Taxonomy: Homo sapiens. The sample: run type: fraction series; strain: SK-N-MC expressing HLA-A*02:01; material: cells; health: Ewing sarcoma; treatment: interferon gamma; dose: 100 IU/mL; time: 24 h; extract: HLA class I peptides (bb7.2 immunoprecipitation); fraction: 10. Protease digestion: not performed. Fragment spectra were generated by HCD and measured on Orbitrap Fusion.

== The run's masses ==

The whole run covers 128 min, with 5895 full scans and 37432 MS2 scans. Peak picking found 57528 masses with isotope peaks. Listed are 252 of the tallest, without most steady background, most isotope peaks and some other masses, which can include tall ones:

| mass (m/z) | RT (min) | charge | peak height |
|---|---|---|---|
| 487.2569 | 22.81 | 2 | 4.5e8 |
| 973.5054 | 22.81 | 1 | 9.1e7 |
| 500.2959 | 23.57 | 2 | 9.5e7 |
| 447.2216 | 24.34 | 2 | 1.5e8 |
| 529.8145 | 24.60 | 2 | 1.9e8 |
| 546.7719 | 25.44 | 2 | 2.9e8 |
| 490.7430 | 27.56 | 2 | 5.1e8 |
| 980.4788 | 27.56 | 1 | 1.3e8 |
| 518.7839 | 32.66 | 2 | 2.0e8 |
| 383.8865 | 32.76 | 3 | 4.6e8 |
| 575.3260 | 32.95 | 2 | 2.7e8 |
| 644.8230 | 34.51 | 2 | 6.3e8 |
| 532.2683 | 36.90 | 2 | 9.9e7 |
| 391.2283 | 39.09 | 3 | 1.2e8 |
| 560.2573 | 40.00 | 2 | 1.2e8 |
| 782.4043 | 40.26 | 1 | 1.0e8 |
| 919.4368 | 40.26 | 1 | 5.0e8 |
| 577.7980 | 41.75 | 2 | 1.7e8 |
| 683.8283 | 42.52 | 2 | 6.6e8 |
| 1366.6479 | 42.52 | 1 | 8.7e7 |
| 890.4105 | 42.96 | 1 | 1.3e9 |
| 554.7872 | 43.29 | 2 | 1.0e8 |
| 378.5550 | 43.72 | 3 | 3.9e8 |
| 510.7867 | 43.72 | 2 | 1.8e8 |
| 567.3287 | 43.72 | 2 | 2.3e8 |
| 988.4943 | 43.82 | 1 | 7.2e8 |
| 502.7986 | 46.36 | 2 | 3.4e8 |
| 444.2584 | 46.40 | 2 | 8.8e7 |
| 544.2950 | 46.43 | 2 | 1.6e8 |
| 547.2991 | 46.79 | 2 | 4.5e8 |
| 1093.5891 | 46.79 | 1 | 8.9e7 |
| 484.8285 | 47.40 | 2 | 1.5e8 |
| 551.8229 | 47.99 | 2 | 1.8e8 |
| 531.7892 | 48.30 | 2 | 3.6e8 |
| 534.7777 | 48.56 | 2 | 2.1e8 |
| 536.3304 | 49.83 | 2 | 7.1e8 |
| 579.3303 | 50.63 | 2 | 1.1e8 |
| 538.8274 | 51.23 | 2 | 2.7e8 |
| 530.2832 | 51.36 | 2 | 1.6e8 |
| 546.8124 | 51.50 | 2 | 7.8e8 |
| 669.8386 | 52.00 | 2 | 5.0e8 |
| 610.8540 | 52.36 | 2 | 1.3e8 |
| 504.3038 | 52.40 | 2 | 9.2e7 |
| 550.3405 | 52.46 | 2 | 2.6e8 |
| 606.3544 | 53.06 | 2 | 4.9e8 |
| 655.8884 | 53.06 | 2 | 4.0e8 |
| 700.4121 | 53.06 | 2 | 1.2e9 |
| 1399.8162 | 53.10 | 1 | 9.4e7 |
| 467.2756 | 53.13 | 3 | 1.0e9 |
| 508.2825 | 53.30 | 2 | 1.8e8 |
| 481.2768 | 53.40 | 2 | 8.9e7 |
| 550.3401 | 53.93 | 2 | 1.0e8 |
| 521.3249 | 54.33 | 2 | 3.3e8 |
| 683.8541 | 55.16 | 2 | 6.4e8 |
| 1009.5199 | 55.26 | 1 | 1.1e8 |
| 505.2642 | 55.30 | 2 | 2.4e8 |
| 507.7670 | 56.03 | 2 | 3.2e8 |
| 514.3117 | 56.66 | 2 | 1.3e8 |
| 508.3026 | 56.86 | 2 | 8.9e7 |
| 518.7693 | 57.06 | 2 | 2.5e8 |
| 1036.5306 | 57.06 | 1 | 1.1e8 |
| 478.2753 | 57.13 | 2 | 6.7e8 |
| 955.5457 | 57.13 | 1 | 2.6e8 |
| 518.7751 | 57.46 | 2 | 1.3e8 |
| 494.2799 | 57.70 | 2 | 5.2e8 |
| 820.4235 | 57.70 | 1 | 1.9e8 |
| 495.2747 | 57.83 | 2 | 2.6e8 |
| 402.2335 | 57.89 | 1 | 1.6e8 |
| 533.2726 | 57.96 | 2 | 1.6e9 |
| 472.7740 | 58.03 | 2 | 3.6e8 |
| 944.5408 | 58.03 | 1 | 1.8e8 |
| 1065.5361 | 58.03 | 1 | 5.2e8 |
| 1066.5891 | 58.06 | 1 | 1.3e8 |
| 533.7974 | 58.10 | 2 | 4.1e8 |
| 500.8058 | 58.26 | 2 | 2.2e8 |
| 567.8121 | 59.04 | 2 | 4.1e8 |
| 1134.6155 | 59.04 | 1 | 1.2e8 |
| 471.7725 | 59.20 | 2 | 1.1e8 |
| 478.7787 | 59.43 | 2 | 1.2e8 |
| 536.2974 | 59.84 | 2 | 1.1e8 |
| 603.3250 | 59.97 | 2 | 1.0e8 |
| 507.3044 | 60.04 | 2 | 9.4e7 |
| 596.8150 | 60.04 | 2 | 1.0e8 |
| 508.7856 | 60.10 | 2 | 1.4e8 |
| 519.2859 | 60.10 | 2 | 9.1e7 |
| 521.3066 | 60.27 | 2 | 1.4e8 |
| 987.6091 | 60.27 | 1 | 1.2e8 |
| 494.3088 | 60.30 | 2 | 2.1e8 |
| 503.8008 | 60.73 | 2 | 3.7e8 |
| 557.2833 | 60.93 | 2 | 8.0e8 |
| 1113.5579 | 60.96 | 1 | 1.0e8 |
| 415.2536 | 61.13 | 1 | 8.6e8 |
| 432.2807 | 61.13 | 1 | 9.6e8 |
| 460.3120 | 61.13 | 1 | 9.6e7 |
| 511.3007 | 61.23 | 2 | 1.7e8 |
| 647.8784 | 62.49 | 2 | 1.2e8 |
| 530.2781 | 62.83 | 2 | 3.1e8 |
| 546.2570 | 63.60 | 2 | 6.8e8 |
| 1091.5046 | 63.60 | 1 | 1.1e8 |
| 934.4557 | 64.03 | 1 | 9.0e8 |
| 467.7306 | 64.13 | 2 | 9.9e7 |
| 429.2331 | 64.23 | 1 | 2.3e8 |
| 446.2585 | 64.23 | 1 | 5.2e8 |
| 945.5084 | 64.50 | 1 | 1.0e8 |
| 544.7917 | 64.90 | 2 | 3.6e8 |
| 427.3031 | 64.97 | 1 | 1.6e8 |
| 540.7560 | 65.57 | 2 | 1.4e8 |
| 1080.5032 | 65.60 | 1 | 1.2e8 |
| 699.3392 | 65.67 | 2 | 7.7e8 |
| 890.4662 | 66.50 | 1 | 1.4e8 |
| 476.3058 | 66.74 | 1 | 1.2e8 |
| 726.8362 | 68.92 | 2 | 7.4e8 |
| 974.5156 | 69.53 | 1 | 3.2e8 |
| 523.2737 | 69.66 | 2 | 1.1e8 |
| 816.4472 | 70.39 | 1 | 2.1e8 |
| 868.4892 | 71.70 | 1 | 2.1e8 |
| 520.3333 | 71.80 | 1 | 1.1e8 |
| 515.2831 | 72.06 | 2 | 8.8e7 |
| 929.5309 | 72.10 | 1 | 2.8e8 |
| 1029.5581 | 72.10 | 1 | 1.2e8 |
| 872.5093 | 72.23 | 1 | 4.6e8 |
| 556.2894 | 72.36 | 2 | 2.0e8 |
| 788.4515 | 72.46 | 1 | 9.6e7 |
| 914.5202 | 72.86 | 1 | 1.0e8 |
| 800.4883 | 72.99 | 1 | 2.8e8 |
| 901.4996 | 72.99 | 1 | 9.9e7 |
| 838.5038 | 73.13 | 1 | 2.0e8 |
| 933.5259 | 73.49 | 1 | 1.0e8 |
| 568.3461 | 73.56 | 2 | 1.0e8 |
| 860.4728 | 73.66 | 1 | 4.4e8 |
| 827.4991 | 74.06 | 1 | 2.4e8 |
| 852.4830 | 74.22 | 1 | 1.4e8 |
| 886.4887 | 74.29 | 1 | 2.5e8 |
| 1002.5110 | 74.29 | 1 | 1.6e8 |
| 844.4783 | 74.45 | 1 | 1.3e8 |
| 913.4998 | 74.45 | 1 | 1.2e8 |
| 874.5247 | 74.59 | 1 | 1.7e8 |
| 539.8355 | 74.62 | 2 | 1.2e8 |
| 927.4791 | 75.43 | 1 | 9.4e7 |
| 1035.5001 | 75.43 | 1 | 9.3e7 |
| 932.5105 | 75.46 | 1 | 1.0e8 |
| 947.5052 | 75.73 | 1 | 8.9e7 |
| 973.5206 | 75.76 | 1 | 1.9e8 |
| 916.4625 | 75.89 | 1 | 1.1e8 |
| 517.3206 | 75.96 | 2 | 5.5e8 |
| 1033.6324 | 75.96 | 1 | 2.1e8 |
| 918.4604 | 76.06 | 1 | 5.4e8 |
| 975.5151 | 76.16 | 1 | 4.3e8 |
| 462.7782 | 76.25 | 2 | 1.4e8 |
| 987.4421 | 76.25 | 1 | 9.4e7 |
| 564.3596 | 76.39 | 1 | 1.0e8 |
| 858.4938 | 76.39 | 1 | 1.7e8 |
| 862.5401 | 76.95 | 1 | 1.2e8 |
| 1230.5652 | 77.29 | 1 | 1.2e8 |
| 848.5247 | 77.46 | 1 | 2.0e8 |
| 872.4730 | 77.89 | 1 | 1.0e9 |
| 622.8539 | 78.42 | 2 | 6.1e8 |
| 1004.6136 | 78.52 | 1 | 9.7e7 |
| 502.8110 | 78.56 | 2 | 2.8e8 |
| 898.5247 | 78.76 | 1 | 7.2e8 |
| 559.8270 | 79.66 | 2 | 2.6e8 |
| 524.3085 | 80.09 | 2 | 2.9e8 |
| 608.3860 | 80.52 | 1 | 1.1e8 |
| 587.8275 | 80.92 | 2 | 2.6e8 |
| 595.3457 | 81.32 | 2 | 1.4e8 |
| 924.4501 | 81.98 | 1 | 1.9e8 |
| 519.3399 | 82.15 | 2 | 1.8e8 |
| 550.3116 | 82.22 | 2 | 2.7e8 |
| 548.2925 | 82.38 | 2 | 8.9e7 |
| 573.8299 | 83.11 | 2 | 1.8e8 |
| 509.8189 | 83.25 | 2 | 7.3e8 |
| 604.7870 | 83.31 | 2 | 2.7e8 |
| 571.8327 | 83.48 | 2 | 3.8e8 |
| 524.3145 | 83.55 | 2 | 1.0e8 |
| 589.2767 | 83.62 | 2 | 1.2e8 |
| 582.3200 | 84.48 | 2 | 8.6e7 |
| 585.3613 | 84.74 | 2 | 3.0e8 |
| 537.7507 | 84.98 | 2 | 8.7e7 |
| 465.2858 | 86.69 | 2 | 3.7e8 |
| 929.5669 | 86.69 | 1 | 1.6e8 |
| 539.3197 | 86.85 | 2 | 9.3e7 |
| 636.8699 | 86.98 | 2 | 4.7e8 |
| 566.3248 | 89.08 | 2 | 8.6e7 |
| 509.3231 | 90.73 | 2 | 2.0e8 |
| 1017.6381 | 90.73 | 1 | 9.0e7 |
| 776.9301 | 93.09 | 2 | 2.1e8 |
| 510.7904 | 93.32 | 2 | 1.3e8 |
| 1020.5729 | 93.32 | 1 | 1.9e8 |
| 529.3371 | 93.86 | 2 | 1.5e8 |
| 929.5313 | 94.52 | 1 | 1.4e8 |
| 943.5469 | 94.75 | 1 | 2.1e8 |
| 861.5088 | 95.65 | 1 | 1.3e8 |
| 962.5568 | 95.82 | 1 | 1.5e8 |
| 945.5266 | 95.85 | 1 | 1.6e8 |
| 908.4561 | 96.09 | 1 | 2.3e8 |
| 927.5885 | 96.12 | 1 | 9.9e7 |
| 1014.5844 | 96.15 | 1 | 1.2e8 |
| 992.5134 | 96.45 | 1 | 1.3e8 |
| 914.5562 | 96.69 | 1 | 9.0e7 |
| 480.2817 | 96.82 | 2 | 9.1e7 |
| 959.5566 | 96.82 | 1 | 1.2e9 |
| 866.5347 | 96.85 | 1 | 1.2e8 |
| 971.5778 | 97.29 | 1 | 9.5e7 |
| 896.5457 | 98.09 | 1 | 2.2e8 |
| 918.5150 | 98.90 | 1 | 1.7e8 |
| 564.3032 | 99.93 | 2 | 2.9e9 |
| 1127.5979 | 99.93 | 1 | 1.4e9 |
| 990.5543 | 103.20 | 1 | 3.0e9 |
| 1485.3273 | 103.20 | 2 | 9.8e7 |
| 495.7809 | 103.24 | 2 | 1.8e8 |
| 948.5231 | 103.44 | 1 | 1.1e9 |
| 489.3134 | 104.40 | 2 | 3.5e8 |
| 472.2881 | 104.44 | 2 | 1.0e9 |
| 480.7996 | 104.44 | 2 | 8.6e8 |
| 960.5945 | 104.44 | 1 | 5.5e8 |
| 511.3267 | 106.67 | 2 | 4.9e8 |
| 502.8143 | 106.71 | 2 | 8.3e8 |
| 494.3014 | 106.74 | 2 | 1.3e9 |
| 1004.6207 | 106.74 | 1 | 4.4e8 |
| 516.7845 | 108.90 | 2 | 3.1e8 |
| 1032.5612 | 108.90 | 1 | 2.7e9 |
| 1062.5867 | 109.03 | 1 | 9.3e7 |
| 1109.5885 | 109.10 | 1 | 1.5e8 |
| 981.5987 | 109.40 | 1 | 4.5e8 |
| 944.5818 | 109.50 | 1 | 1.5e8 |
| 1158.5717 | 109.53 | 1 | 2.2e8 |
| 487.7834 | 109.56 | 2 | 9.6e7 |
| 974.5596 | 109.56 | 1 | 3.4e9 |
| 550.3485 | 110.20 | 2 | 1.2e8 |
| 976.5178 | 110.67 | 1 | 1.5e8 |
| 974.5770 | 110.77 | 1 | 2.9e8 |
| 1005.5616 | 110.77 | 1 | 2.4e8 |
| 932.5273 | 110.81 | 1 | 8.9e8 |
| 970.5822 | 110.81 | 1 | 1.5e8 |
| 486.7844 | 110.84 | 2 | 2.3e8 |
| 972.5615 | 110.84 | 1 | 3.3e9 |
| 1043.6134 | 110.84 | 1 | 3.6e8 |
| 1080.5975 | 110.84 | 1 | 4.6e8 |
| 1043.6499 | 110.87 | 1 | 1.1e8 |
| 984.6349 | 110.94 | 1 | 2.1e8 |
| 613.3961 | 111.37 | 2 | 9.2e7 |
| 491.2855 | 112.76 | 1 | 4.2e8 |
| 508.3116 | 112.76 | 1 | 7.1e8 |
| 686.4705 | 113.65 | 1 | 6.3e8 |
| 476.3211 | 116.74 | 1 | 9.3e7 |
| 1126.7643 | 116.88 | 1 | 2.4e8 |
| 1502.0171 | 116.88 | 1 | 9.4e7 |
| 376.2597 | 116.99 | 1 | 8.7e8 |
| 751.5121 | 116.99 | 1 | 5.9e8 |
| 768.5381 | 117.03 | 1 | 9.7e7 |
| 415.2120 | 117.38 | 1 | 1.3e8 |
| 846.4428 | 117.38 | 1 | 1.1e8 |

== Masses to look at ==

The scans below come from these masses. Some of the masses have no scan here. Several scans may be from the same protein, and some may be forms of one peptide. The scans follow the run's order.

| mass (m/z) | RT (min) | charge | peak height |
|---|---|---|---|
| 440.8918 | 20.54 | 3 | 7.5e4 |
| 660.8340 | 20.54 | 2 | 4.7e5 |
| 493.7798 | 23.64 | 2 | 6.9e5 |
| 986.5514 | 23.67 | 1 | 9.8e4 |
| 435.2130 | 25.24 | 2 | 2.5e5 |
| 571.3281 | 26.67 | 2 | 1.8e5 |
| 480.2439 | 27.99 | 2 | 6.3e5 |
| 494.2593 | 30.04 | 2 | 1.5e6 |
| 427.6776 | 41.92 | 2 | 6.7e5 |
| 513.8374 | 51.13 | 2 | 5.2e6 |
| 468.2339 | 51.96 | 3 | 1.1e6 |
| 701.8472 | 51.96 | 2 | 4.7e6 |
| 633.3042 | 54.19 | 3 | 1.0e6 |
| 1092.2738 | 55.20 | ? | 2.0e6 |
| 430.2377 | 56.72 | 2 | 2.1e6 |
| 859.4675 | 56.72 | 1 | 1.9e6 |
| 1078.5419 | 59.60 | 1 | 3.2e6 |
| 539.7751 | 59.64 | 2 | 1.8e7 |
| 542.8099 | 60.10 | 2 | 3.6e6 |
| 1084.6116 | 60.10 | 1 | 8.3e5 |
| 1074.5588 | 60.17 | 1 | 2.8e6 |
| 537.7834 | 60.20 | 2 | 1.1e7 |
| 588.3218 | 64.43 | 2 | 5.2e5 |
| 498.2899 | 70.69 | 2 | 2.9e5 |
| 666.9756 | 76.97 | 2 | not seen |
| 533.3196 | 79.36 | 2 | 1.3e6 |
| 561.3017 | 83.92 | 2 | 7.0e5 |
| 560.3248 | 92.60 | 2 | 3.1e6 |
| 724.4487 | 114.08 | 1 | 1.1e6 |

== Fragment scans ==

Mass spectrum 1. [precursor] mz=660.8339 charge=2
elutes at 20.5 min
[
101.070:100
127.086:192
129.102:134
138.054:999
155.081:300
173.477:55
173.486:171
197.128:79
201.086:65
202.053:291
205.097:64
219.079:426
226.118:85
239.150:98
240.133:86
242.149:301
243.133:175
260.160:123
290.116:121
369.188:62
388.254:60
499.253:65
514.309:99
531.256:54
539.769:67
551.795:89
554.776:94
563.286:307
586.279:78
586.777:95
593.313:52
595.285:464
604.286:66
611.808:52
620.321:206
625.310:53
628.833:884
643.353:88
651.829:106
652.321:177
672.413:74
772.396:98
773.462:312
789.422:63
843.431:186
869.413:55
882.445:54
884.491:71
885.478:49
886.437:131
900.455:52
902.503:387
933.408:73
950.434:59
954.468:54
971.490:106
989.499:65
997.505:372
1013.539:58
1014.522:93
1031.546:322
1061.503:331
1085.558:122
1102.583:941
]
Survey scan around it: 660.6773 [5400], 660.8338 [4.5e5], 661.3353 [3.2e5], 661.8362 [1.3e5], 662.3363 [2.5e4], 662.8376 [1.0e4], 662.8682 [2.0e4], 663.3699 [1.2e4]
Suggested sequence: AM[+15.9949]AEETRQKQL
Estimated confidence: 0.99
Alternative assignments: none close
Ions assigned: y2 +QL at 260.160; y3 +K at 388.254; y5 +RQ at 672.413; y6 +T at 773.462; y7 +E at 902.503; y8 +E at 1031.546; y9 +A at 1102.583; y9^2 at 551.795; y10^2 +M[+15.9949] at 625.310; b2 +AM[+15.9949] at 219.079; b3 +A at 290.116; b8 at 933.408; b9 +K at 1061.503; b9^2 at 531.256; b10^2 +Q at 595.285; y2-H2O at 242.149; y2-NH3 at 243.133; y7-H2O at 884.491; y7-NH3 at 885.478; y8-H2O at 1013.539; y8-NH3 at 1014.522; y9-NH3 at 1085.558; y10-CH4SO^2 at 593.313; b2-CH4SO at 155.081; b3-CH4SO at 226.118; b8-CH4SO at 869.413; b9-CH4SO at 997.505; b10-H2O^2 at 586.279; b10-NH3^2 at 586.777; prec-CH4SO^2 at 628.833; prec-H2O^2 at 651.829; prec-NH3^2 at 652.321; internal AE at 201.086; internal TRQK at 514.309; imm. Q at 101.070

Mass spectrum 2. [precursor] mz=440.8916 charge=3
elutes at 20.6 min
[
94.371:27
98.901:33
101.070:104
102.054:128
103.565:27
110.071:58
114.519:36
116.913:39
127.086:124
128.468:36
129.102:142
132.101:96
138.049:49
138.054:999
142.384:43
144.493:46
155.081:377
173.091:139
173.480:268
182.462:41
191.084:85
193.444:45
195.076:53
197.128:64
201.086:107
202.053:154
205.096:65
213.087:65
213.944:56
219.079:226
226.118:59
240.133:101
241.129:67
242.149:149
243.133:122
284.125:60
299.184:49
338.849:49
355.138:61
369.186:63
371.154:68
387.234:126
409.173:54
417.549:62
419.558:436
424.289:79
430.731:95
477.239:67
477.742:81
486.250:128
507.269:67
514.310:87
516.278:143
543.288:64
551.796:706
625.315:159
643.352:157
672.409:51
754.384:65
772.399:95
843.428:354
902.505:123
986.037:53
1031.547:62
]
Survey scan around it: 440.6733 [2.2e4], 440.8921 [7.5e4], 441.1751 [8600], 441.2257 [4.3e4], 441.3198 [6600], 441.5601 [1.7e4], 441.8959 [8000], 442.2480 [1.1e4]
Same neutral mass as scan 1, in a different charge state and at about the same time. Recurring here: that scan's b2, y5, y7, y8, y9^2 and y10^2.
Suggested sequence: AM[+15.9949]AEETRQKQL
Estimated confidence: 0.99
Alternative assignments: none close
Ions assigned: y1 +L at 132.101; y5 at 672.409; y6^2 +T at 387.234; y7 +E at 902.505; y8 +E at 1031.547; y8^2 at 516.278; y9^2 +A at 551.796; y10^2 +M[+15.9949] at 625.315; b2 +AM[+15.9949] at 219.079; y2-H2O at 242.149; y2-NH3 at 243.133; y8-H2O^2 at 507.269; y9-NH3^2 at 543.288; b2-CH4SO at 155.081; b3-CH4SO at 226.118; a2 at 191.084; prec-CH4SO^3 at 419.558; internal TRQK at 514.310; imm. Q at 101.070; imm. E at 102.054

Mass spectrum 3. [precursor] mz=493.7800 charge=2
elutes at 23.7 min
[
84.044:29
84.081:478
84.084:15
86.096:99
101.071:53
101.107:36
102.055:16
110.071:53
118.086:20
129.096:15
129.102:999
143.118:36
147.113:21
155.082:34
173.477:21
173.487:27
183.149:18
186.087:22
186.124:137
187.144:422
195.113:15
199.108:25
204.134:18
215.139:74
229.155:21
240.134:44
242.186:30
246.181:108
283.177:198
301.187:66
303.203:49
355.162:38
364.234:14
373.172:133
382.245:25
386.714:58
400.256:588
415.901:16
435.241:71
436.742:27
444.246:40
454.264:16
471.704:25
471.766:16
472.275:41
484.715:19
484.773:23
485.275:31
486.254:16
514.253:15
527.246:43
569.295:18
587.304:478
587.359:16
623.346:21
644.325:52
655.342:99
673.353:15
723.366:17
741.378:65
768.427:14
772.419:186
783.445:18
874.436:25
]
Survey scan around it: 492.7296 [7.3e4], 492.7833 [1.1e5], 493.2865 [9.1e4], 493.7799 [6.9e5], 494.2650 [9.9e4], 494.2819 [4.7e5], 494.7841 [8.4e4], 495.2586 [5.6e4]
Suggested sequence: TLKEDPGKV
Estimated confidence: 0.90
Alternative assignments: none close
Ions assigned: y1 +V at 118.086; y2 +K at 246.181; y3 +G at 303.203; y4 +P at 400.256; y6 +ED at 644.325; y7 +K at 772.419; y7^2 at 386.714; b2 +TL at 215.139; b4 +KE at 472.275; b5 +D at 587.304; b7 +PG at 741.378; b8^2 +K at 435.241; y2-NH3 at 229.155; y4-H2O at 382.245; b4-H2O at 454.264; b5-H2O at 569.295; b7-H2O at 723.366; a2 at 187.144; prec-H2O^2 at 484.773; internal PG at 155.082; internal GK at 186.124; internal LK at 242.186; internal PGK at 283.177; internal KED-H2O at 355.162; internal KED at 373.172; internal LKED at 486.254; imm. E-H2O at 84.044; imm. K-NH3 at 84.081; imm. L/I at 86.096; imm. K at 101.107; imm. E at 102.055

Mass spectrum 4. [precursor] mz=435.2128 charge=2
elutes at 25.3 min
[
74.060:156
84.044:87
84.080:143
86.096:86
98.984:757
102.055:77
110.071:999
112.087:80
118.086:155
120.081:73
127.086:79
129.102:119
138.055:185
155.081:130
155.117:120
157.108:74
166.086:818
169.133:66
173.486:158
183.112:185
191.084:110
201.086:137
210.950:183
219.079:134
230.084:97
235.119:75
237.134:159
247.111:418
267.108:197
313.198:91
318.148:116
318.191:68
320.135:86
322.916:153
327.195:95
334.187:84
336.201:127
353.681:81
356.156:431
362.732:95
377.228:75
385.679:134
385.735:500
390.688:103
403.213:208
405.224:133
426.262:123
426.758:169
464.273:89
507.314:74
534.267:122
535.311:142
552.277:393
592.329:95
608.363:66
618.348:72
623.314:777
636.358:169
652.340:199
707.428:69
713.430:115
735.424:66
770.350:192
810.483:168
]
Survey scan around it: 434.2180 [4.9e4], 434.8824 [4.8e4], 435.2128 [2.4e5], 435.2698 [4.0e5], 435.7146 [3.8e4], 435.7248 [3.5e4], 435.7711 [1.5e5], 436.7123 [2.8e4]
Suggested sequence: VM[+15.9949]APVHEA
Estimated confidence: 0.99
Alternative assignments: none close
Ions assigned: y3 +HEA at 356.156; y5 +PV at 552.277; y6 +A at 623.314; y7 +M[+15.9949] at 770.350; y7^2 at 385.679; b2 +VM[+15.9949] at 247.111; b3 +A at 318.148; b7^2 at 390.688; y2-H2O at 201.086; y5-H2O at 534.267; y7-CH4SO^2 at 353.681; b2-CH4SO at 183.112; prec-CH4SO^2 at 403.213; internal PVH at 334.187; internal APVH at 405.224; imm. E-H2O at 84.044; imm. E at 102.055; imm. H at 110.071

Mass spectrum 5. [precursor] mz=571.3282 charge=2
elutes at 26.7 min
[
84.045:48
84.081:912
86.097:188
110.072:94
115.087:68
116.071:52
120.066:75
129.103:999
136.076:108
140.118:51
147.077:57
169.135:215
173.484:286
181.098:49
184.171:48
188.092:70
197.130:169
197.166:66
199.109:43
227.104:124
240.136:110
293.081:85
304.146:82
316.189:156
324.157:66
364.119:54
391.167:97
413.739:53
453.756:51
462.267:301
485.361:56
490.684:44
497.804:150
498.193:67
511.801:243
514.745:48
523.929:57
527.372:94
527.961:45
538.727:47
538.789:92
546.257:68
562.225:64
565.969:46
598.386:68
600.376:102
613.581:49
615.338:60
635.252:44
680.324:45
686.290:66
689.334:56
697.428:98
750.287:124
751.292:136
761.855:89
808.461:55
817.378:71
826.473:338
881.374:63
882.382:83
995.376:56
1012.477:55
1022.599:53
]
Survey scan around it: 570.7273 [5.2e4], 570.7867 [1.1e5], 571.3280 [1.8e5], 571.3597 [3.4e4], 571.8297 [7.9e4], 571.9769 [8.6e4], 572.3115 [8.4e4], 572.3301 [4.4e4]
Suggested sequence: KLKETPEPVT
Estimated confidence: 0.90
Alternative assignments: none close
Ions assigned: y1 +T at 120.066; y3 +PV at 316.189; b5 at 600.376; b6 +P at 697.428; b7 +E at 826.473; b7^2 at 413.739; b8^2 +P at 462.267; b9 +V at 1022.599; b9^2 at 511.801; b7-H2O at 808.461; b8-NH3^2 at 453.756; internal PEP at 324.157; imm. E-H2O at 84.045; imm. K-NH3 at 84.081; imm. L/I at 86.097

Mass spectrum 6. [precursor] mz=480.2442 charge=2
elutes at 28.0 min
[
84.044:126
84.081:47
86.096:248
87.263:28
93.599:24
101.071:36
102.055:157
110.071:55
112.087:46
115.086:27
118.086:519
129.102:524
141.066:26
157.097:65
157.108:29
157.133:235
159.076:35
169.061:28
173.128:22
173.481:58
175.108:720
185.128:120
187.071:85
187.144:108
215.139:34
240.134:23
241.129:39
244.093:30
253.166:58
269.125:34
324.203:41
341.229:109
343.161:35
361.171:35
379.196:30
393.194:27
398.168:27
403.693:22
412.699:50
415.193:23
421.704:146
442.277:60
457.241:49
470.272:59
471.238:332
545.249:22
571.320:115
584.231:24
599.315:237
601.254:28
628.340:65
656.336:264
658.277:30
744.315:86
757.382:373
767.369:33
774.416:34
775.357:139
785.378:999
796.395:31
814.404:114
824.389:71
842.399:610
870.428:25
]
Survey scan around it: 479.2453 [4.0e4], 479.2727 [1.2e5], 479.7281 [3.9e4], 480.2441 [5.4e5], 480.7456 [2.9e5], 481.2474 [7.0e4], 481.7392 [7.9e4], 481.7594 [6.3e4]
Suggested sequence: ALREEGEGV
Estimated confidence: 0.99
Alternative assignments: none close
Ions assigned: y1 +V at 118.086; y2 +G at 175.108; y4 +GE at 361.171; y7 +REE at 775.357; b2 +AL at 185.128; b3 +R at 341.229; b4 +E at 470.272; b5 +E at 599.315; b6 +G at 656.336; b7 +E at 785.378; b7^2 at 393.194; b8 +G at 842.399; b8^2 at 421.704; y2-H2O at 157.097; y4-H2O at 343.161; y8-H2O at 870.428; b3-NH3 at 324.203; b7-H2O at 767.369; b8-H2O at 824.389; b8-H2O^2 at 412.699; a2 at 157.133; a4 at 442.277; a5 at 571.320; a6 at 628.340; a7 at 757.382; a8 at 814.404; prec-H2O^2 at 471.238; internal EG-CO at 159.076; internal EG-H2O at 169.061; internal EG at 187.071; internal GEG at 244.093; internal REE at 415.193; imm. E-H2O at 84.044; imm. L/I at 86.096; imm. E at 102.055; imm. R-NH3 at 112.087

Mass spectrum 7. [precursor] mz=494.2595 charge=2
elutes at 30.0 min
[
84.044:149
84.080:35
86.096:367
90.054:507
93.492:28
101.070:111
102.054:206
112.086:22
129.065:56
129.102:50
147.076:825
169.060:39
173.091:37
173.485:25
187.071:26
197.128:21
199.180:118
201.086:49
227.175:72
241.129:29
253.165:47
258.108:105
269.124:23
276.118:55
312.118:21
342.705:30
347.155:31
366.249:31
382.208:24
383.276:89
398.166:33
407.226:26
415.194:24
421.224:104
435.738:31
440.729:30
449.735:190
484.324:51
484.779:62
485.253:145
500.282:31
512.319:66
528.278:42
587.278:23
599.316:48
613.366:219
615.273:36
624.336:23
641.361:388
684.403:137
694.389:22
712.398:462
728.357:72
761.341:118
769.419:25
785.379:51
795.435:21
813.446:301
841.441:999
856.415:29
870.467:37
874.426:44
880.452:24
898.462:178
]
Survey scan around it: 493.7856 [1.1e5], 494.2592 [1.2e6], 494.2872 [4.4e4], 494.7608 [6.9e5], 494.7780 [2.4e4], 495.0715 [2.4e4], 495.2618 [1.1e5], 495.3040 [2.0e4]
Suggested sequence: LLREEAEGA
Estimated confidence: 0.99
Alternative assignments: none close
Ions assigned: y1 +A at 90.054; y2 +G at 147.076; y3 +E at 276.118; y4 +A at 347.155; y7 +REE at 761.341; y8 +L at 874.426; b2 +LL at 227.175; b3 +R at 383.276; b4 +E at 512.319; b5 +E at 641.361; b6 +A at 712.398; b7 +E at 841.441; b7^2 at 421.224; b8 +G at 898.462; b8^2 at 449.735; y2-H2O at 129.065; y3-H2O at 258.108; y8-H2O at 856.415; b3-NH3 at 366.249; b5-NH3 at 624.336; b6-H2O at 694.389; b8-H2O at 880.452; b8-H2O^2 at 440.729; a2 at 199.180; a4 at 484.324; a5 at 613.366; a6 at 684.403; a7 at 813.446; a8 at 870.467; prec-H2O^2 at 485.253; internal EG-H2O at 169.060; internal EA-CO at 173.091; internal EG at 187.071; internal EA at 201.086; internal REE at 415.194; internal LREE at 528.278; imm. E-H2O at 84.044; imm. L/I at 86.096; imm. E at 102.054; imm. R-NH3 at 112.086

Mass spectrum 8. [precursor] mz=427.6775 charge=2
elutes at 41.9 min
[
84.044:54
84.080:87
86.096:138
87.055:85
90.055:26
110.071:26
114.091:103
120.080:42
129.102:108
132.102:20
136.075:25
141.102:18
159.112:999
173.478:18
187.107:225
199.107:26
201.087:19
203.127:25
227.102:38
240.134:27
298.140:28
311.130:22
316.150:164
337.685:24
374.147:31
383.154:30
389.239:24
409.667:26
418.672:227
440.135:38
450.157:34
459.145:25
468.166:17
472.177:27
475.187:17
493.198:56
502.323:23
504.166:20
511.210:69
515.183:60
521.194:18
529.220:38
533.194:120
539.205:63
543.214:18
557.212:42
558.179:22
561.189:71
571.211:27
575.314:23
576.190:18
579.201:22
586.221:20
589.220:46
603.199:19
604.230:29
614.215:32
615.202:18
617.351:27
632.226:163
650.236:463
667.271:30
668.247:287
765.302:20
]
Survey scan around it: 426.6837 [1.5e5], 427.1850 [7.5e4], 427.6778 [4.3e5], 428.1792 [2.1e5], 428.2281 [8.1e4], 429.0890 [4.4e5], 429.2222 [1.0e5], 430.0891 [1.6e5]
Suggested sequence: none found

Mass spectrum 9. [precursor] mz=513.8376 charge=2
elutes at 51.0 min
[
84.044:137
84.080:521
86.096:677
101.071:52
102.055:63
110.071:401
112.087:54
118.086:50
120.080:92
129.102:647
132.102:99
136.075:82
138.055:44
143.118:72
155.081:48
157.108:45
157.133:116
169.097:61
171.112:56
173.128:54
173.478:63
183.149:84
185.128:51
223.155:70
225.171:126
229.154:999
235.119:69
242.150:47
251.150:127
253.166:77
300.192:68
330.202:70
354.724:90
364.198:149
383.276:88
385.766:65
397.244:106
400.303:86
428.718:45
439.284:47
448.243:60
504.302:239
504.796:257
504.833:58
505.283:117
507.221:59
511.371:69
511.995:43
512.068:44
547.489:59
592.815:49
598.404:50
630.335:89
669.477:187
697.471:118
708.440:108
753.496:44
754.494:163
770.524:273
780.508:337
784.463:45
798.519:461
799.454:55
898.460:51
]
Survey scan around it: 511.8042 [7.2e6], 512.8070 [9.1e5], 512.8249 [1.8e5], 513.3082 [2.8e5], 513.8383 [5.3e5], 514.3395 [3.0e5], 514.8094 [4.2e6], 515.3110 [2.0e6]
Suggested sequence: RLLKSVTPL
Estimated confidence: 0.99
Alternative assignments: none close
Ions assigned: y1 +L at 132.102; y2 +P at 229.154; y3 +T at 330.202; b3 +RLL at 383.276; b4 +K at 511.371; b5 +S at 598.404; b6 +V at 697.471; b7 +T at 798.519; b2-NH3 at 253.166; b7-H2O at 780.508; b8-H2O^2 at 439.284; a6 at 669.477; a7 at 770.524; prec-H2O^2 at 504.833; imm. K-NH3 at 84.080; imm. L/I at 86.096; imm. R-NH3 at 112.087

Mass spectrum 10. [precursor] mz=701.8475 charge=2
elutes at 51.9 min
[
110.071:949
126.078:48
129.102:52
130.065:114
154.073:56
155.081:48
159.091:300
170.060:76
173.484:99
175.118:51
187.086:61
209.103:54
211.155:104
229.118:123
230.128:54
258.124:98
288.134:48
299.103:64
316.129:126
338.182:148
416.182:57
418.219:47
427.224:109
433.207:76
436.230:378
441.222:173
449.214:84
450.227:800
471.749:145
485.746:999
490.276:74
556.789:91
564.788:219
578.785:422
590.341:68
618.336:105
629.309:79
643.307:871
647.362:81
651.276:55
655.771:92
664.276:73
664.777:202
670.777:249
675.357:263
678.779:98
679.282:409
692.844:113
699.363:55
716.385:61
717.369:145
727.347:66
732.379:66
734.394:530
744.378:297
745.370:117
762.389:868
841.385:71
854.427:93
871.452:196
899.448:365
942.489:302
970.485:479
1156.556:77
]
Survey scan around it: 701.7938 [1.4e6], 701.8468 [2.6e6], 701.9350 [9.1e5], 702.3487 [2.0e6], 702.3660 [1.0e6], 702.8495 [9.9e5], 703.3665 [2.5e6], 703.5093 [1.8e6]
Suggested sequence: RVFSQGSHAWEV
Estimated confidence: 0.99
Alternative assignments: none close
Ions assigned: y3 +WEV at 433.207; b4 at 490.276; b5 +Q at 618.336; b6 +G at 675.357; b6^2 at 338.182; b7 +S at 762.389; b8 +H at 899.448; b8^2 at 450.227; b9 +A at 970.485; b9^2 at 485.746; b10 +W at 1156.556; b10^2 at 578.785; b11^2 +E at 643.307; y2-H2O at 229.118; b7-H2O at 744.378; b8-H2O^2 at 441.222; a5 at 590.341; a6 at 647.362; a7 at 734.394; a8 at 871.452; a9 at 942.489; prec-H2O^2 at 692.844; internal HA at 209.103; internal AW-CO at 230.128; internal AW at 258.124; internal WE-CO at 288.134; internal WE at 316.129; imm. H at 110.071; imm. W at 159.091

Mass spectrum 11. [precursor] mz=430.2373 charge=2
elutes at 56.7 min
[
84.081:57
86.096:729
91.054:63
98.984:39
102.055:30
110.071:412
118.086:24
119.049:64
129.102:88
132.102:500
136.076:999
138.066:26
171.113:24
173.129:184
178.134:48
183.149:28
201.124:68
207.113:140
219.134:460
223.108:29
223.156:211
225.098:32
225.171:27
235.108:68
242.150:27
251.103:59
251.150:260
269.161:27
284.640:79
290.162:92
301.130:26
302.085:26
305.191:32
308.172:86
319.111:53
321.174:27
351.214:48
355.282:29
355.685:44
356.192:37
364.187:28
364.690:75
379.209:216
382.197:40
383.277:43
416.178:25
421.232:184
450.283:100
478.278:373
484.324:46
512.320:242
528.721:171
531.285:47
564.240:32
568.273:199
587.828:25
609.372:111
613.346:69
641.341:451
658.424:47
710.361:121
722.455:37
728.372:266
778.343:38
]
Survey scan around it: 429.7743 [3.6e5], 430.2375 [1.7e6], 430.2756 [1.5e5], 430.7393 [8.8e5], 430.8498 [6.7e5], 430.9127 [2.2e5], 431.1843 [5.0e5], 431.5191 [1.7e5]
Suggested sequence: HLGAVYSL
Estimated confidence: 0.99
Alternative assignments: none close
Ions assigned: y1 +L at 132.102; y2 +S at 219.134; y3 +Y at 382.197; b2 +HL at 251.150; b3 +G at 308.172; b4 +A at 379.209; b5 +V at 478.278; b6 +Y at 641.341; b6^2 at 321.174; b7 +S at 728.372; b7^2 at 364.690; y2-H2O at 201.124; y3-H2O at 364.187; b3-H2O at 290.162; b7-H2O at 710.361; b7-H2O^2 at 355.685; a2 at 223.156; a4 at 351.214; a5 at 450.283; a6 at 613.346; prec-H2O^2 at 421.232; internal LG at 171.113; internal YS-CO at 223.108; internal LGA at 242.150; internal YS at 251.103; imm. L/I at 86.096; imm. H at 110.071; imm. Y at 136.076

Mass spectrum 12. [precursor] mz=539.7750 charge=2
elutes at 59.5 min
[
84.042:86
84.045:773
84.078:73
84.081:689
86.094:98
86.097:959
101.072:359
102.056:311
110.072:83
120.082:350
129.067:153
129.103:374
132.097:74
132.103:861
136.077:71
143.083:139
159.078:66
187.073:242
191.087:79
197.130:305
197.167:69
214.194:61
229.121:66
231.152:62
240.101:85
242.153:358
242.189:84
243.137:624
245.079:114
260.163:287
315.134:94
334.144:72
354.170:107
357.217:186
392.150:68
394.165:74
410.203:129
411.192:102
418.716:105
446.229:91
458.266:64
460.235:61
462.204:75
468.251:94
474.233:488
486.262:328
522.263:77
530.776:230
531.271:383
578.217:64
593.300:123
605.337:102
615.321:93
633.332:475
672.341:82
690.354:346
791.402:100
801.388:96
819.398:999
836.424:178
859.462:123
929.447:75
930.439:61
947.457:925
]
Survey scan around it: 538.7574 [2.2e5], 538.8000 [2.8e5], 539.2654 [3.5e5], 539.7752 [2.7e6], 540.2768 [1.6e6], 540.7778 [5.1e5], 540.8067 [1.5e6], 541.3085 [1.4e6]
Suggested sequence: KLDEFGEQL
Estimated confidence: 0.99
Alternative assignments: none close
Ions assigned: y1 +L at 132.103; y2 +Q at 260.163; y4 +GE at 446.229; y5 +F at 593.300; b2 +KL at 242.189; b3 +D at 357.217; b4 +E at 486.262; b5 +F at 633.332; b6 +G at 690.354; b7 +E at 819.398; b7^2 at 410.203; b8 +Q at 947.457; b8^2 at 474.233; y2-H2O at 242.153; y2-NH3 at 243.137; b4-H2O at 468.251; b5-H2O at 615.321; b6-H2O at 672.341; b7-H2O at 801.388; b8-H2O at 929.447; b8-NH3 at 930.439; a2 at 214.194; a4 at 458.266; a5 at 605.337; a7 at 791.402; prec-H2O^2 at 530.776; prec-NH3^2 at 531.271; internal GE-CO at 159.078; internal GE at 187.073; internal LD at 229.121; internal DE at 245.079; internal GEQ at 315.134; internal EFG at 334.144; internal DEF at 392.150; internal FGEQ at 462.204; imm. E-H2O at 84.045; imm. K-NH3 at 84.081; imm. L/I at 86.097; imm. Q at 101.072; imm. E at 102.056; imm. F at 120.082

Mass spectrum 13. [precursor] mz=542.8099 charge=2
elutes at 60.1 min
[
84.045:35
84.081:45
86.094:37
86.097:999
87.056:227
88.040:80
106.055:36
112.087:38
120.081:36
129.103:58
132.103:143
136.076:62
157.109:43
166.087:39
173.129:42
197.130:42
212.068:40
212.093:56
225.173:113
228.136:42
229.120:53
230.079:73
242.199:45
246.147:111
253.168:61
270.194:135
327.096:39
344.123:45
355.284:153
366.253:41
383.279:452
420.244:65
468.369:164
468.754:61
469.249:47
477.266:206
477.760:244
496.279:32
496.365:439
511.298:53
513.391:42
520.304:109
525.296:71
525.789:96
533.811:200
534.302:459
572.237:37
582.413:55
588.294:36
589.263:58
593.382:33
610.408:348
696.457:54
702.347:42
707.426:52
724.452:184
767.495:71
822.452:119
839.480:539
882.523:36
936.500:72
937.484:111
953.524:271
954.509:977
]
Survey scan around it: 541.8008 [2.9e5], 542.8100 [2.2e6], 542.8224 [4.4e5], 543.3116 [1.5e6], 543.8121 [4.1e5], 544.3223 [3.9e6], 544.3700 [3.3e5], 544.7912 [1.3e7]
Suggested sequence: RLLLNNDNL
Estimated confidence: 0.99
Alternative assignments: none close
Ions assigned: y1 +L at 132.103; y2 +N at 246.147; y5 +NND at 589.263; y6 +L at 702.347; b2 +RL at 270.194; b3 +L at 383.279; b4 +L at 496.365; b5 +N at 610.408; b6 +N at 724.452; b7 +D at 839.480; b7^2 at 420.244; b8 +N at 953.524; b8^2 at 477.266; y2-H2O at 228.136; y2-NH3 at 229.120; y5-NH3 at 572.237; b2-NH3 at 253.168; b3-NH3 at 366.253; b5-NH3 at 593.382; b6-NH3 at 707.426; b7-NH3 at 822.452; b8-NH3 at 936.500; b8-NH3^2 at 468.754; a2 at 242.199; a3 at 355.284; a4 at 468.369; a5 at 582.413; a6 at 696.457; prec-H2O^2 at 533.811; prec-NH3^2 at 534.302; internal ND at 230.079; internal NND at 344.123; imm. L/I at 86.097; imm. N at 87.056; imm. D at 88.040; imm. R-NH3 at 112.087

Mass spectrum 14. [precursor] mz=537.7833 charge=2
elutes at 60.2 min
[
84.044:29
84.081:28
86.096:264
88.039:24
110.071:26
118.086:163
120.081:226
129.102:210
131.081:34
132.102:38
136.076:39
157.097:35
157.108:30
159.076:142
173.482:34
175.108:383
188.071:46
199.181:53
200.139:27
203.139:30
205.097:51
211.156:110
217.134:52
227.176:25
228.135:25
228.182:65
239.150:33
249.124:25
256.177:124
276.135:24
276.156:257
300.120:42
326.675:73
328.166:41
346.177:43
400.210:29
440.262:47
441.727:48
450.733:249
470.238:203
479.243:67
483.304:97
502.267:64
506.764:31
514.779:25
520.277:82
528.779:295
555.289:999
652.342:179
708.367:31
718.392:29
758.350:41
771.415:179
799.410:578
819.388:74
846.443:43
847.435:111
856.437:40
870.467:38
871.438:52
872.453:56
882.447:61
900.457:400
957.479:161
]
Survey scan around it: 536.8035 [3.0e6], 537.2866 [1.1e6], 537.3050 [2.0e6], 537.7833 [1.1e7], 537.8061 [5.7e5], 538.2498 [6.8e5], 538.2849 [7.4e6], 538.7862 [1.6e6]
Suggested sequence: RVPSDPFTGV
Estimated confidence: 0.99
Alternative assignments: none close
Ions assigned: y1 +V at 118.086; y2 +G at 175.108; y3 +T at 276.156; y5 +PF at 520.277; y8 +PSD at 819.388; b2 +RV at 256.177; b4 +PS at 440.262; b5 +D at 555.289; b6 +P at 652.342; b6^2 at 326.675; b7 +F at 799.410; b7^2 at 400.210; b8 +T at 900.457; b8^2 at 450.733; b9 +G at 957.479; b9^2 at 479.243; y2-H2O at 157.097; y5-H2O at 502.267; b2-NH3 at 239.150; b8-H2O at 882.447; b8-H2O^2 at 441.727; b9-H2O^2 at 470.238; a2 at 228.182; a7 at 771.415; prec-H2O^2 at 528.779; internal TG-CO at 131.081; internal TG at 159.076; internal FT at 249.124; internal PSD at 300.120; internal PFT-H2O at 328.166; internal PFT at 346.177; imm. D at 88.039; imm. F at 120.081

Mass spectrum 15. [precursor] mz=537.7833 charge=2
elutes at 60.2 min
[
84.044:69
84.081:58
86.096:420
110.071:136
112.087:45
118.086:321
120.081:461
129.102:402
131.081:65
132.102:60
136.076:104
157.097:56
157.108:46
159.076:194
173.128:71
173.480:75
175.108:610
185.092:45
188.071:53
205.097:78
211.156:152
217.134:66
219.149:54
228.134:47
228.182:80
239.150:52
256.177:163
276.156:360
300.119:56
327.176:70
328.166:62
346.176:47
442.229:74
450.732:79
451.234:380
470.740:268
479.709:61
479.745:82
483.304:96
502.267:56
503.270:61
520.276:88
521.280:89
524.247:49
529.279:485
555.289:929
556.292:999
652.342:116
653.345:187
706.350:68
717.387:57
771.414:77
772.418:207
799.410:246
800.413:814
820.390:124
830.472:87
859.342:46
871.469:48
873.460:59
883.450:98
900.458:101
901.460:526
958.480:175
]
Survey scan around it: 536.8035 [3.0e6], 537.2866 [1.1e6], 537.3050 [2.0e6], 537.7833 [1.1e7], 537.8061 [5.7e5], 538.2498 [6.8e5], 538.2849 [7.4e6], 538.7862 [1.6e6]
The same precursor as scan 14 and at about the same time. The peaks in common include that scan's b6, b7, b8, b8^2, y1, y2, y3 and y5.
Suggested sequence: RVPSDPFTGV
Estimated confidence: 0.99
Alternative assignments: none close
Ions assigned: y1 +V at 118.086; y2 +G at 175.108; y3 +T at 276.156; y5 +PF at 520.276; b2 +RV at 256.177; b5 +PSD at 555.289; b6 +P at 652.342; b7 +F at 799.410; b8 +T at 900.458; b8^2 at 450.732; y2-H2O at 157.097; y5-H2O at 502.267; b2-NH3 at 239.150; a2 at 228.182; a7 at 771.414; internal PSD at 300.119; internal PFT-H2O at 328.166; internal PFT at 346.176; imm. R-NH3 at 112.087; imm. F at 120.081

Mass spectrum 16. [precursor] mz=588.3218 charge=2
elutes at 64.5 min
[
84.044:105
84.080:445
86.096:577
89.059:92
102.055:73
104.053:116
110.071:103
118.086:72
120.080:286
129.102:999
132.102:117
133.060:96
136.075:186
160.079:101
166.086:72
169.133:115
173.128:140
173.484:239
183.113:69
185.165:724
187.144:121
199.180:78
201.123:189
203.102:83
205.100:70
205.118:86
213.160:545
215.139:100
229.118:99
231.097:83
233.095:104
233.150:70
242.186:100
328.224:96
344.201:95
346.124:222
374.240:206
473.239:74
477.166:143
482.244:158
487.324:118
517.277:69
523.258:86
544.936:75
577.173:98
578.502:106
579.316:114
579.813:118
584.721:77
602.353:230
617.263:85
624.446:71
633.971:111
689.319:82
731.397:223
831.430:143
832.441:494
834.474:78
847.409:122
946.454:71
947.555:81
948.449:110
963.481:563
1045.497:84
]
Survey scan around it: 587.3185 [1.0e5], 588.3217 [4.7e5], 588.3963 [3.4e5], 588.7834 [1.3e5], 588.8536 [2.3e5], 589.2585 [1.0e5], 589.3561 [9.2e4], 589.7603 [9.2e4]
Suggested sequence: VLMTEDIKLN
Estimated confidence: 0.99
Alternative assignments: none close
Ions assigned: y1 +N at 133.060; y3 +KL at 374.240; y4 +I at 487.324; y5 +D at 602.353; y6 +E at 731.397; y7 +T at 832.441; y8 +M at 963.481; y8^2 at 482.244; b2 +VL at 213.160; b3 +M at 344.201; b6 +TED at 689.319; y2-NH3 at 229.118; y8-NH3 at 946.454; y8-H2O^2 at 473.239; a2 at 185.165; prec-H2O^2 at 579.316; prec-NH3^2 at 579.813; internal TE-CO at 203.102; internal MT-CO at 205.100; internal TE at 231.097; internal MT at 233.095; internal IK at 242.186; internal TED at 346.124; internal MTED at 477.166; imm. E-H2O at 84.044; imm. K-NH3 at 84.080; imm. L/I at 86.096; imm. E at 102.055; imm. M at 104.053

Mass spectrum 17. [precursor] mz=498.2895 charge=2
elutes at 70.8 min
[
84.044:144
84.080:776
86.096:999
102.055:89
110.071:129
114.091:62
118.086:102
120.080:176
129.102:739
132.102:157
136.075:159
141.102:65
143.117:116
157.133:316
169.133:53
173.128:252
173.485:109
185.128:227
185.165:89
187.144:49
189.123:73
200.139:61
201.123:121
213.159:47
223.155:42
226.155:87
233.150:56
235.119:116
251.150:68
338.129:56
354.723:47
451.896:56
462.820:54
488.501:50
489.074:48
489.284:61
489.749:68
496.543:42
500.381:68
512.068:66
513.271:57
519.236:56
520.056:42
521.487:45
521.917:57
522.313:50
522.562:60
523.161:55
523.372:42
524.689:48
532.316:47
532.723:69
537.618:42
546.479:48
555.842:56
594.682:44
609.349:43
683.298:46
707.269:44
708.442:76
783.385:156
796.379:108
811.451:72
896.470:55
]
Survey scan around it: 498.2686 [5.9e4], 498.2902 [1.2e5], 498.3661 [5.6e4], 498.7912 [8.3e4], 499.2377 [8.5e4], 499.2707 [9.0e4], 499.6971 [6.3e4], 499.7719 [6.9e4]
Suggested sequence: ALCPHLKTL
Estimated confidence: 0.95
Alternative assignments: none close
Ions assigned: y1 +L at 132.102; y2 +T at 233.150; y6 at 708.442; y6^2 at 354.723; y7 +C at 811.451; b2 +AL at 185.128; y1-H2O at 114.091; a2 at 157.133; prec-H2O^2 at 489.284; internal CPH at 338.129; imm. K-NH3 at 84.080; imm. L/I at 86.096; imm. H at 110.071

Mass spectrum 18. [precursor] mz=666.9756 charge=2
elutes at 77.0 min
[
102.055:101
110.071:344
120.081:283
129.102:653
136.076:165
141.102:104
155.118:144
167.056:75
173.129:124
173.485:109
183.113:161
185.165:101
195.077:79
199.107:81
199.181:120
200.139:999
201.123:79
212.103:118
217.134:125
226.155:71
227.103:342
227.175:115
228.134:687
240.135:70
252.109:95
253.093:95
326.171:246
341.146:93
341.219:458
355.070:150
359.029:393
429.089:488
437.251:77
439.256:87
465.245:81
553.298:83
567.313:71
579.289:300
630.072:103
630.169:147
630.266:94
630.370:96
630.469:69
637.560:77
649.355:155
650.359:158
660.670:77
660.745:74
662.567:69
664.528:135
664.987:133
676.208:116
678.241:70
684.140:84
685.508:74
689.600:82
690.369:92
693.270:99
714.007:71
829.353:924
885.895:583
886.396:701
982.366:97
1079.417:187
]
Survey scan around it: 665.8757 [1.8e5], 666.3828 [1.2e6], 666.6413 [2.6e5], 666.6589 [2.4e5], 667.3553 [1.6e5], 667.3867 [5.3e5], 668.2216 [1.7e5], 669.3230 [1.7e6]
Suggested sequence: unknown

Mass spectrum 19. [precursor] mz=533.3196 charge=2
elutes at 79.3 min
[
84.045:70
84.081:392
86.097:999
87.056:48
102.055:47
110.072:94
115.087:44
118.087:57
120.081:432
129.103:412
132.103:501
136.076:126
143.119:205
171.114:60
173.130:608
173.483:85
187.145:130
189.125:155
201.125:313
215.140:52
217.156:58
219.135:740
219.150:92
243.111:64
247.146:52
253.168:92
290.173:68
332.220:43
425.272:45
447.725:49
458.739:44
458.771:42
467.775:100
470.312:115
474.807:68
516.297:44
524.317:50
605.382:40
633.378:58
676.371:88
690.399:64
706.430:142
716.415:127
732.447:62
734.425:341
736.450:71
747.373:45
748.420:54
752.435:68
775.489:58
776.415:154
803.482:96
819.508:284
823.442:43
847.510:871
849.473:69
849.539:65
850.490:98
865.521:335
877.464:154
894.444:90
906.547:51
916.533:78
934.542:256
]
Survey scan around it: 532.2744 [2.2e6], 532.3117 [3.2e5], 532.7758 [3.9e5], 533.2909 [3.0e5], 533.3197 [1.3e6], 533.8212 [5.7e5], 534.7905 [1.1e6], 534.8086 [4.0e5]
Suggested sequence: SILRYTISL
Estimated confidence: 0.99
Alternative assignments: none close
Ions assigned: y1 +L at 132.103; y2 +S at 219.135; y3 +I at 332.220; y6 +RYT at 752.435; y7 +L at 865.521; b2 +SI at 201.125; b4 +LR at 470.312; b5 +Y at 633.378; b6 +T at 734.425; b7 +I at 847.510; b8 +S at 934.542; b8^2 at 467.775; b6-H2O at 716.415; b8-H2O at 916.533; b8-H2O^2 at 458.771; a2 at 173.130; a5 at 605.382; a6 at 706.430; a8 at 906.547; prec-H2O^2 at 524.317; internal TI-CO at 187.145; internal TI at 215.140; imm. L/I at 86.097; imm. Y at 136.076

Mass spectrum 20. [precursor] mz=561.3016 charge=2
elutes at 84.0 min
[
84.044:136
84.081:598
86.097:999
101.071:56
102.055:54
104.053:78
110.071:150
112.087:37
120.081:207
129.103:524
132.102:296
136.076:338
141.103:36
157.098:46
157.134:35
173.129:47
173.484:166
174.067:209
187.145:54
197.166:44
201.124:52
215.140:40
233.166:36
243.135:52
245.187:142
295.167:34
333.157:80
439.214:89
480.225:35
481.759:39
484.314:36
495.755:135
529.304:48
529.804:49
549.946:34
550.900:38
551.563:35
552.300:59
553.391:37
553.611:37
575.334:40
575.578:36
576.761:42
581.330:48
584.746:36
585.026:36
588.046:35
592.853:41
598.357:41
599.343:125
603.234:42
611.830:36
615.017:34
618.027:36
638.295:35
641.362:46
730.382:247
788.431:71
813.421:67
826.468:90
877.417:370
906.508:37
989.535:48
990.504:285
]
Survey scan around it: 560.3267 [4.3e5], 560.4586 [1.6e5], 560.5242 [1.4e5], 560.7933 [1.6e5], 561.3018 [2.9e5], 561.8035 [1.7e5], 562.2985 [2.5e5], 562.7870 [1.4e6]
Suggested sequence: KLLEDMM[+15.9949]LL
Estimated confidence: 0.98
Alternative assignments: none close
Ions assigned: y1 +L at 132.102; y2 +L at 245.187; y5 +DMM[+15.9949] at 638.295; b4 at 484.314; b5 +D at 599.343; b6 +M at 730.382; b7 +M[+15.9949] at 877.417; b7^2 at 439.214; b8 +L at 990.504; b8^2 at 495.755; b5-H2O at 581.330; b7-CH4SO at 813.421; prec-CH4SO^2 at 529.304; prec-H2O^2 at 552.300; internal LE-CO at 215.140; internal LE at 243.135; imm. E-H2O at 84.044; imm. K-NH3 at 84.081; imm. L/I at 86.097; imm. E at 102.055; imm. M at 104.053; prec-CH4SO^2 iso1 at 529.804

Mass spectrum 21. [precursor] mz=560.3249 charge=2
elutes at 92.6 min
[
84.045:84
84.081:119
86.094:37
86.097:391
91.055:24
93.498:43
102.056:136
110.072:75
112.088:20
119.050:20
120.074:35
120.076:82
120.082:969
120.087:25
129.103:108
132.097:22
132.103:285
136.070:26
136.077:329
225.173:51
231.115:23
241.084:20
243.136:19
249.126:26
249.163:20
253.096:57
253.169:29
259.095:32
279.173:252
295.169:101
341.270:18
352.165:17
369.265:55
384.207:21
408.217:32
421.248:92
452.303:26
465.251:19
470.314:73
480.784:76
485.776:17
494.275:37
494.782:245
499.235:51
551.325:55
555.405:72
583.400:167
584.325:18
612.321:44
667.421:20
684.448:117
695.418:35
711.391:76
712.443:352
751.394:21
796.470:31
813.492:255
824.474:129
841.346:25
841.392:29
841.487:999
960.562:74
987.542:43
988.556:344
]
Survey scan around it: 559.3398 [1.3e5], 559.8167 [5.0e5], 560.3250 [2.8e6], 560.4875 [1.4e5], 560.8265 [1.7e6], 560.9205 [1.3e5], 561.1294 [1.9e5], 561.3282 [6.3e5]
Suggested sequence: RLVTLEEFL
Estimated confidence: 0.99
Alternative assignments: none close
Ions assigned: y1 +L at 132.103; y2 +F at 279.173; y3 +E at 408.217; y6 +TLE at 751.394; b3 +RLV at 369.265; b4 +T at 470.314; b5 +L at 583.400; b6 +E at 712.443; b7 +E at 841.487; b7^2 at 421.248; b8 +F at 988.556; b8^2 at 494.782; b2-NH3 at 253.169; b4-H2O at 452.303; b6-NH3 at 695.418; b8-H2O^2 at 485.776; a3 at 341.270; a5 at 555.405; a6 at 684.448; a7 at 813.492; a8 at 960.562; prec-H2O^2 at 551.325; internal EE-H2O at 241.084; internal LE at 243.136; internal EE at 259.095; imm. E-H2O at 84.045; imm. L/I at 86.097; imm. E at 102.056; imm. R-NH3 at 112.088; imm. F at 120.082

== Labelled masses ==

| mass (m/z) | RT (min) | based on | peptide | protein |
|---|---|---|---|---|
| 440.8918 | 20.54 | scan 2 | AM[+15.9949]AEETRQKQL | TRIM35 |
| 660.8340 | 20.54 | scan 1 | AM[+15.9949]AEETRQKQL | TRIM35 |
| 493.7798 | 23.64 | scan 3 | TLKEDPGKV | - |
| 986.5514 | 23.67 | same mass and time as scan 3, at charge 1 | TLKEDPGKV | - |
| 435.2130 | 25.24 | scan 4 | VM[+15.9949]APVHEA | THOC2 |
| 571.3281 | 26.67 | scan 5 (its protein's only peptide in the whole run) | KLKETPEPVT | C3orf38 (rests on one peptide) |
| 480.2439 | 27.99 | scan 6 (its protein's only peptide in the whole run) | ALREEGEGV | MAGEA11 (rests on one peptide) |
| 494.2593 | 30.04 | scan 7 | LLREEAEGA | TRIM35 |
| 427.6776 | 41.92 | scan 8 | unassigned | - |
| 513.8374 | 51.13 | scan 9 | RLLKSVTPL | SUGP2 |
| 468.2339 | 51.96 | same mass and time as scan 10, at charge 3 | RVFSQGSHAWEV | TRIM35 |
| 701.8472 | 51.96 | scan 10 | RVFSQGSHAWEV | TRIM35 |
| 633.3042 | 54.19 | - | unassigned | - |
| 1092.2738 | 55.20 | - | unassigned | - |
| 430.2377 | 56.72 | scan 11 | HLGAVYSL | SCD5 |
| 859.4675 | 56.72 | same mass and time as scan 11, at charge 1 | HLGAVYSL | SCD5 |
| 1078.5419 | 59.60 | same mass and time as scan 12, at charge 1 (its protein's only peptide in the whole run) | KLDEFGEQL | ATP2A1 (or a close relative) (rests on one peptide) |
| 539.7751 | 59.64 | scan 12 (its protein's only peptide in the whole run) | KLDEFGEQL | ATP2A1 (or a close relative) (rests on one peptide) |
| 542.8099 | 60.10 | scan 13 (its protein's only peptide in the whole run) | RLLLNNDNL | CAPZA1 (or a close relative) (rests on one peptide) |
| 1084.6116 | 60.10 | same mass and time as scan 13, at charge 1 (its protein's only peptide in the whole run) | RLLLNNDNL | CAPZA1 (or a close relative) (rests on one peptide) |
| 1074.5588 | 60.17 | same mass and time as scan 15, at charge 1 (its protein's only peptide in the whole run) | RVPSDPFTGV | UBOX5 (rests on one peptide) |
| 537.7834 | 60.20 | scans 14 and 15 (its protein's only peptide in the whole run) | RVPSDPFTGV | UBOX5 (rests on one peptide) |
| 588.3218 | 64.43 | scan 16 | VLMTEDIKLN | EIF4G1 |
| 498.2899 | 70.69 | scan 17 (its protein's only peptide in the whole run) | ALCPHLKTL | ZFYVE16 (rests on one peptide) |
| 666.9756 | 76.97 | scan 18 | unassigned | - |
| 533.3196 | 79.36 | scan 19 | SILRYTISL | SCD5 |
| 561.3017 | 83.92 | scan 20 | KLLEDMM[+15.9949]LL | NBEAL1 |
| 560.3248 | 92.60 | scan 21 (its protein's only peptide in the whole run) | RLVTLEEFL | NUCB1 (or a close relative) (rests on one peptide) |
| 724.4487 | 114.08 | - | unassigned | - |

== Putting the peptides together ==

- Scans 1, 2, 7 and 10: 3 peptides of E3 ubiquitin-protein ligase TRIM35 (TRIM35, Q9UPQ4). These scans cover residues 82-90, 208-218 and 349-360 of its 493 residues.
- Scans 11 and 19: 2 peptides of Stearoyl-CoA desaturase 5 (SCD5, Q86SK9). These scans cover residues 57-64 and 224-232 of its 330 residues.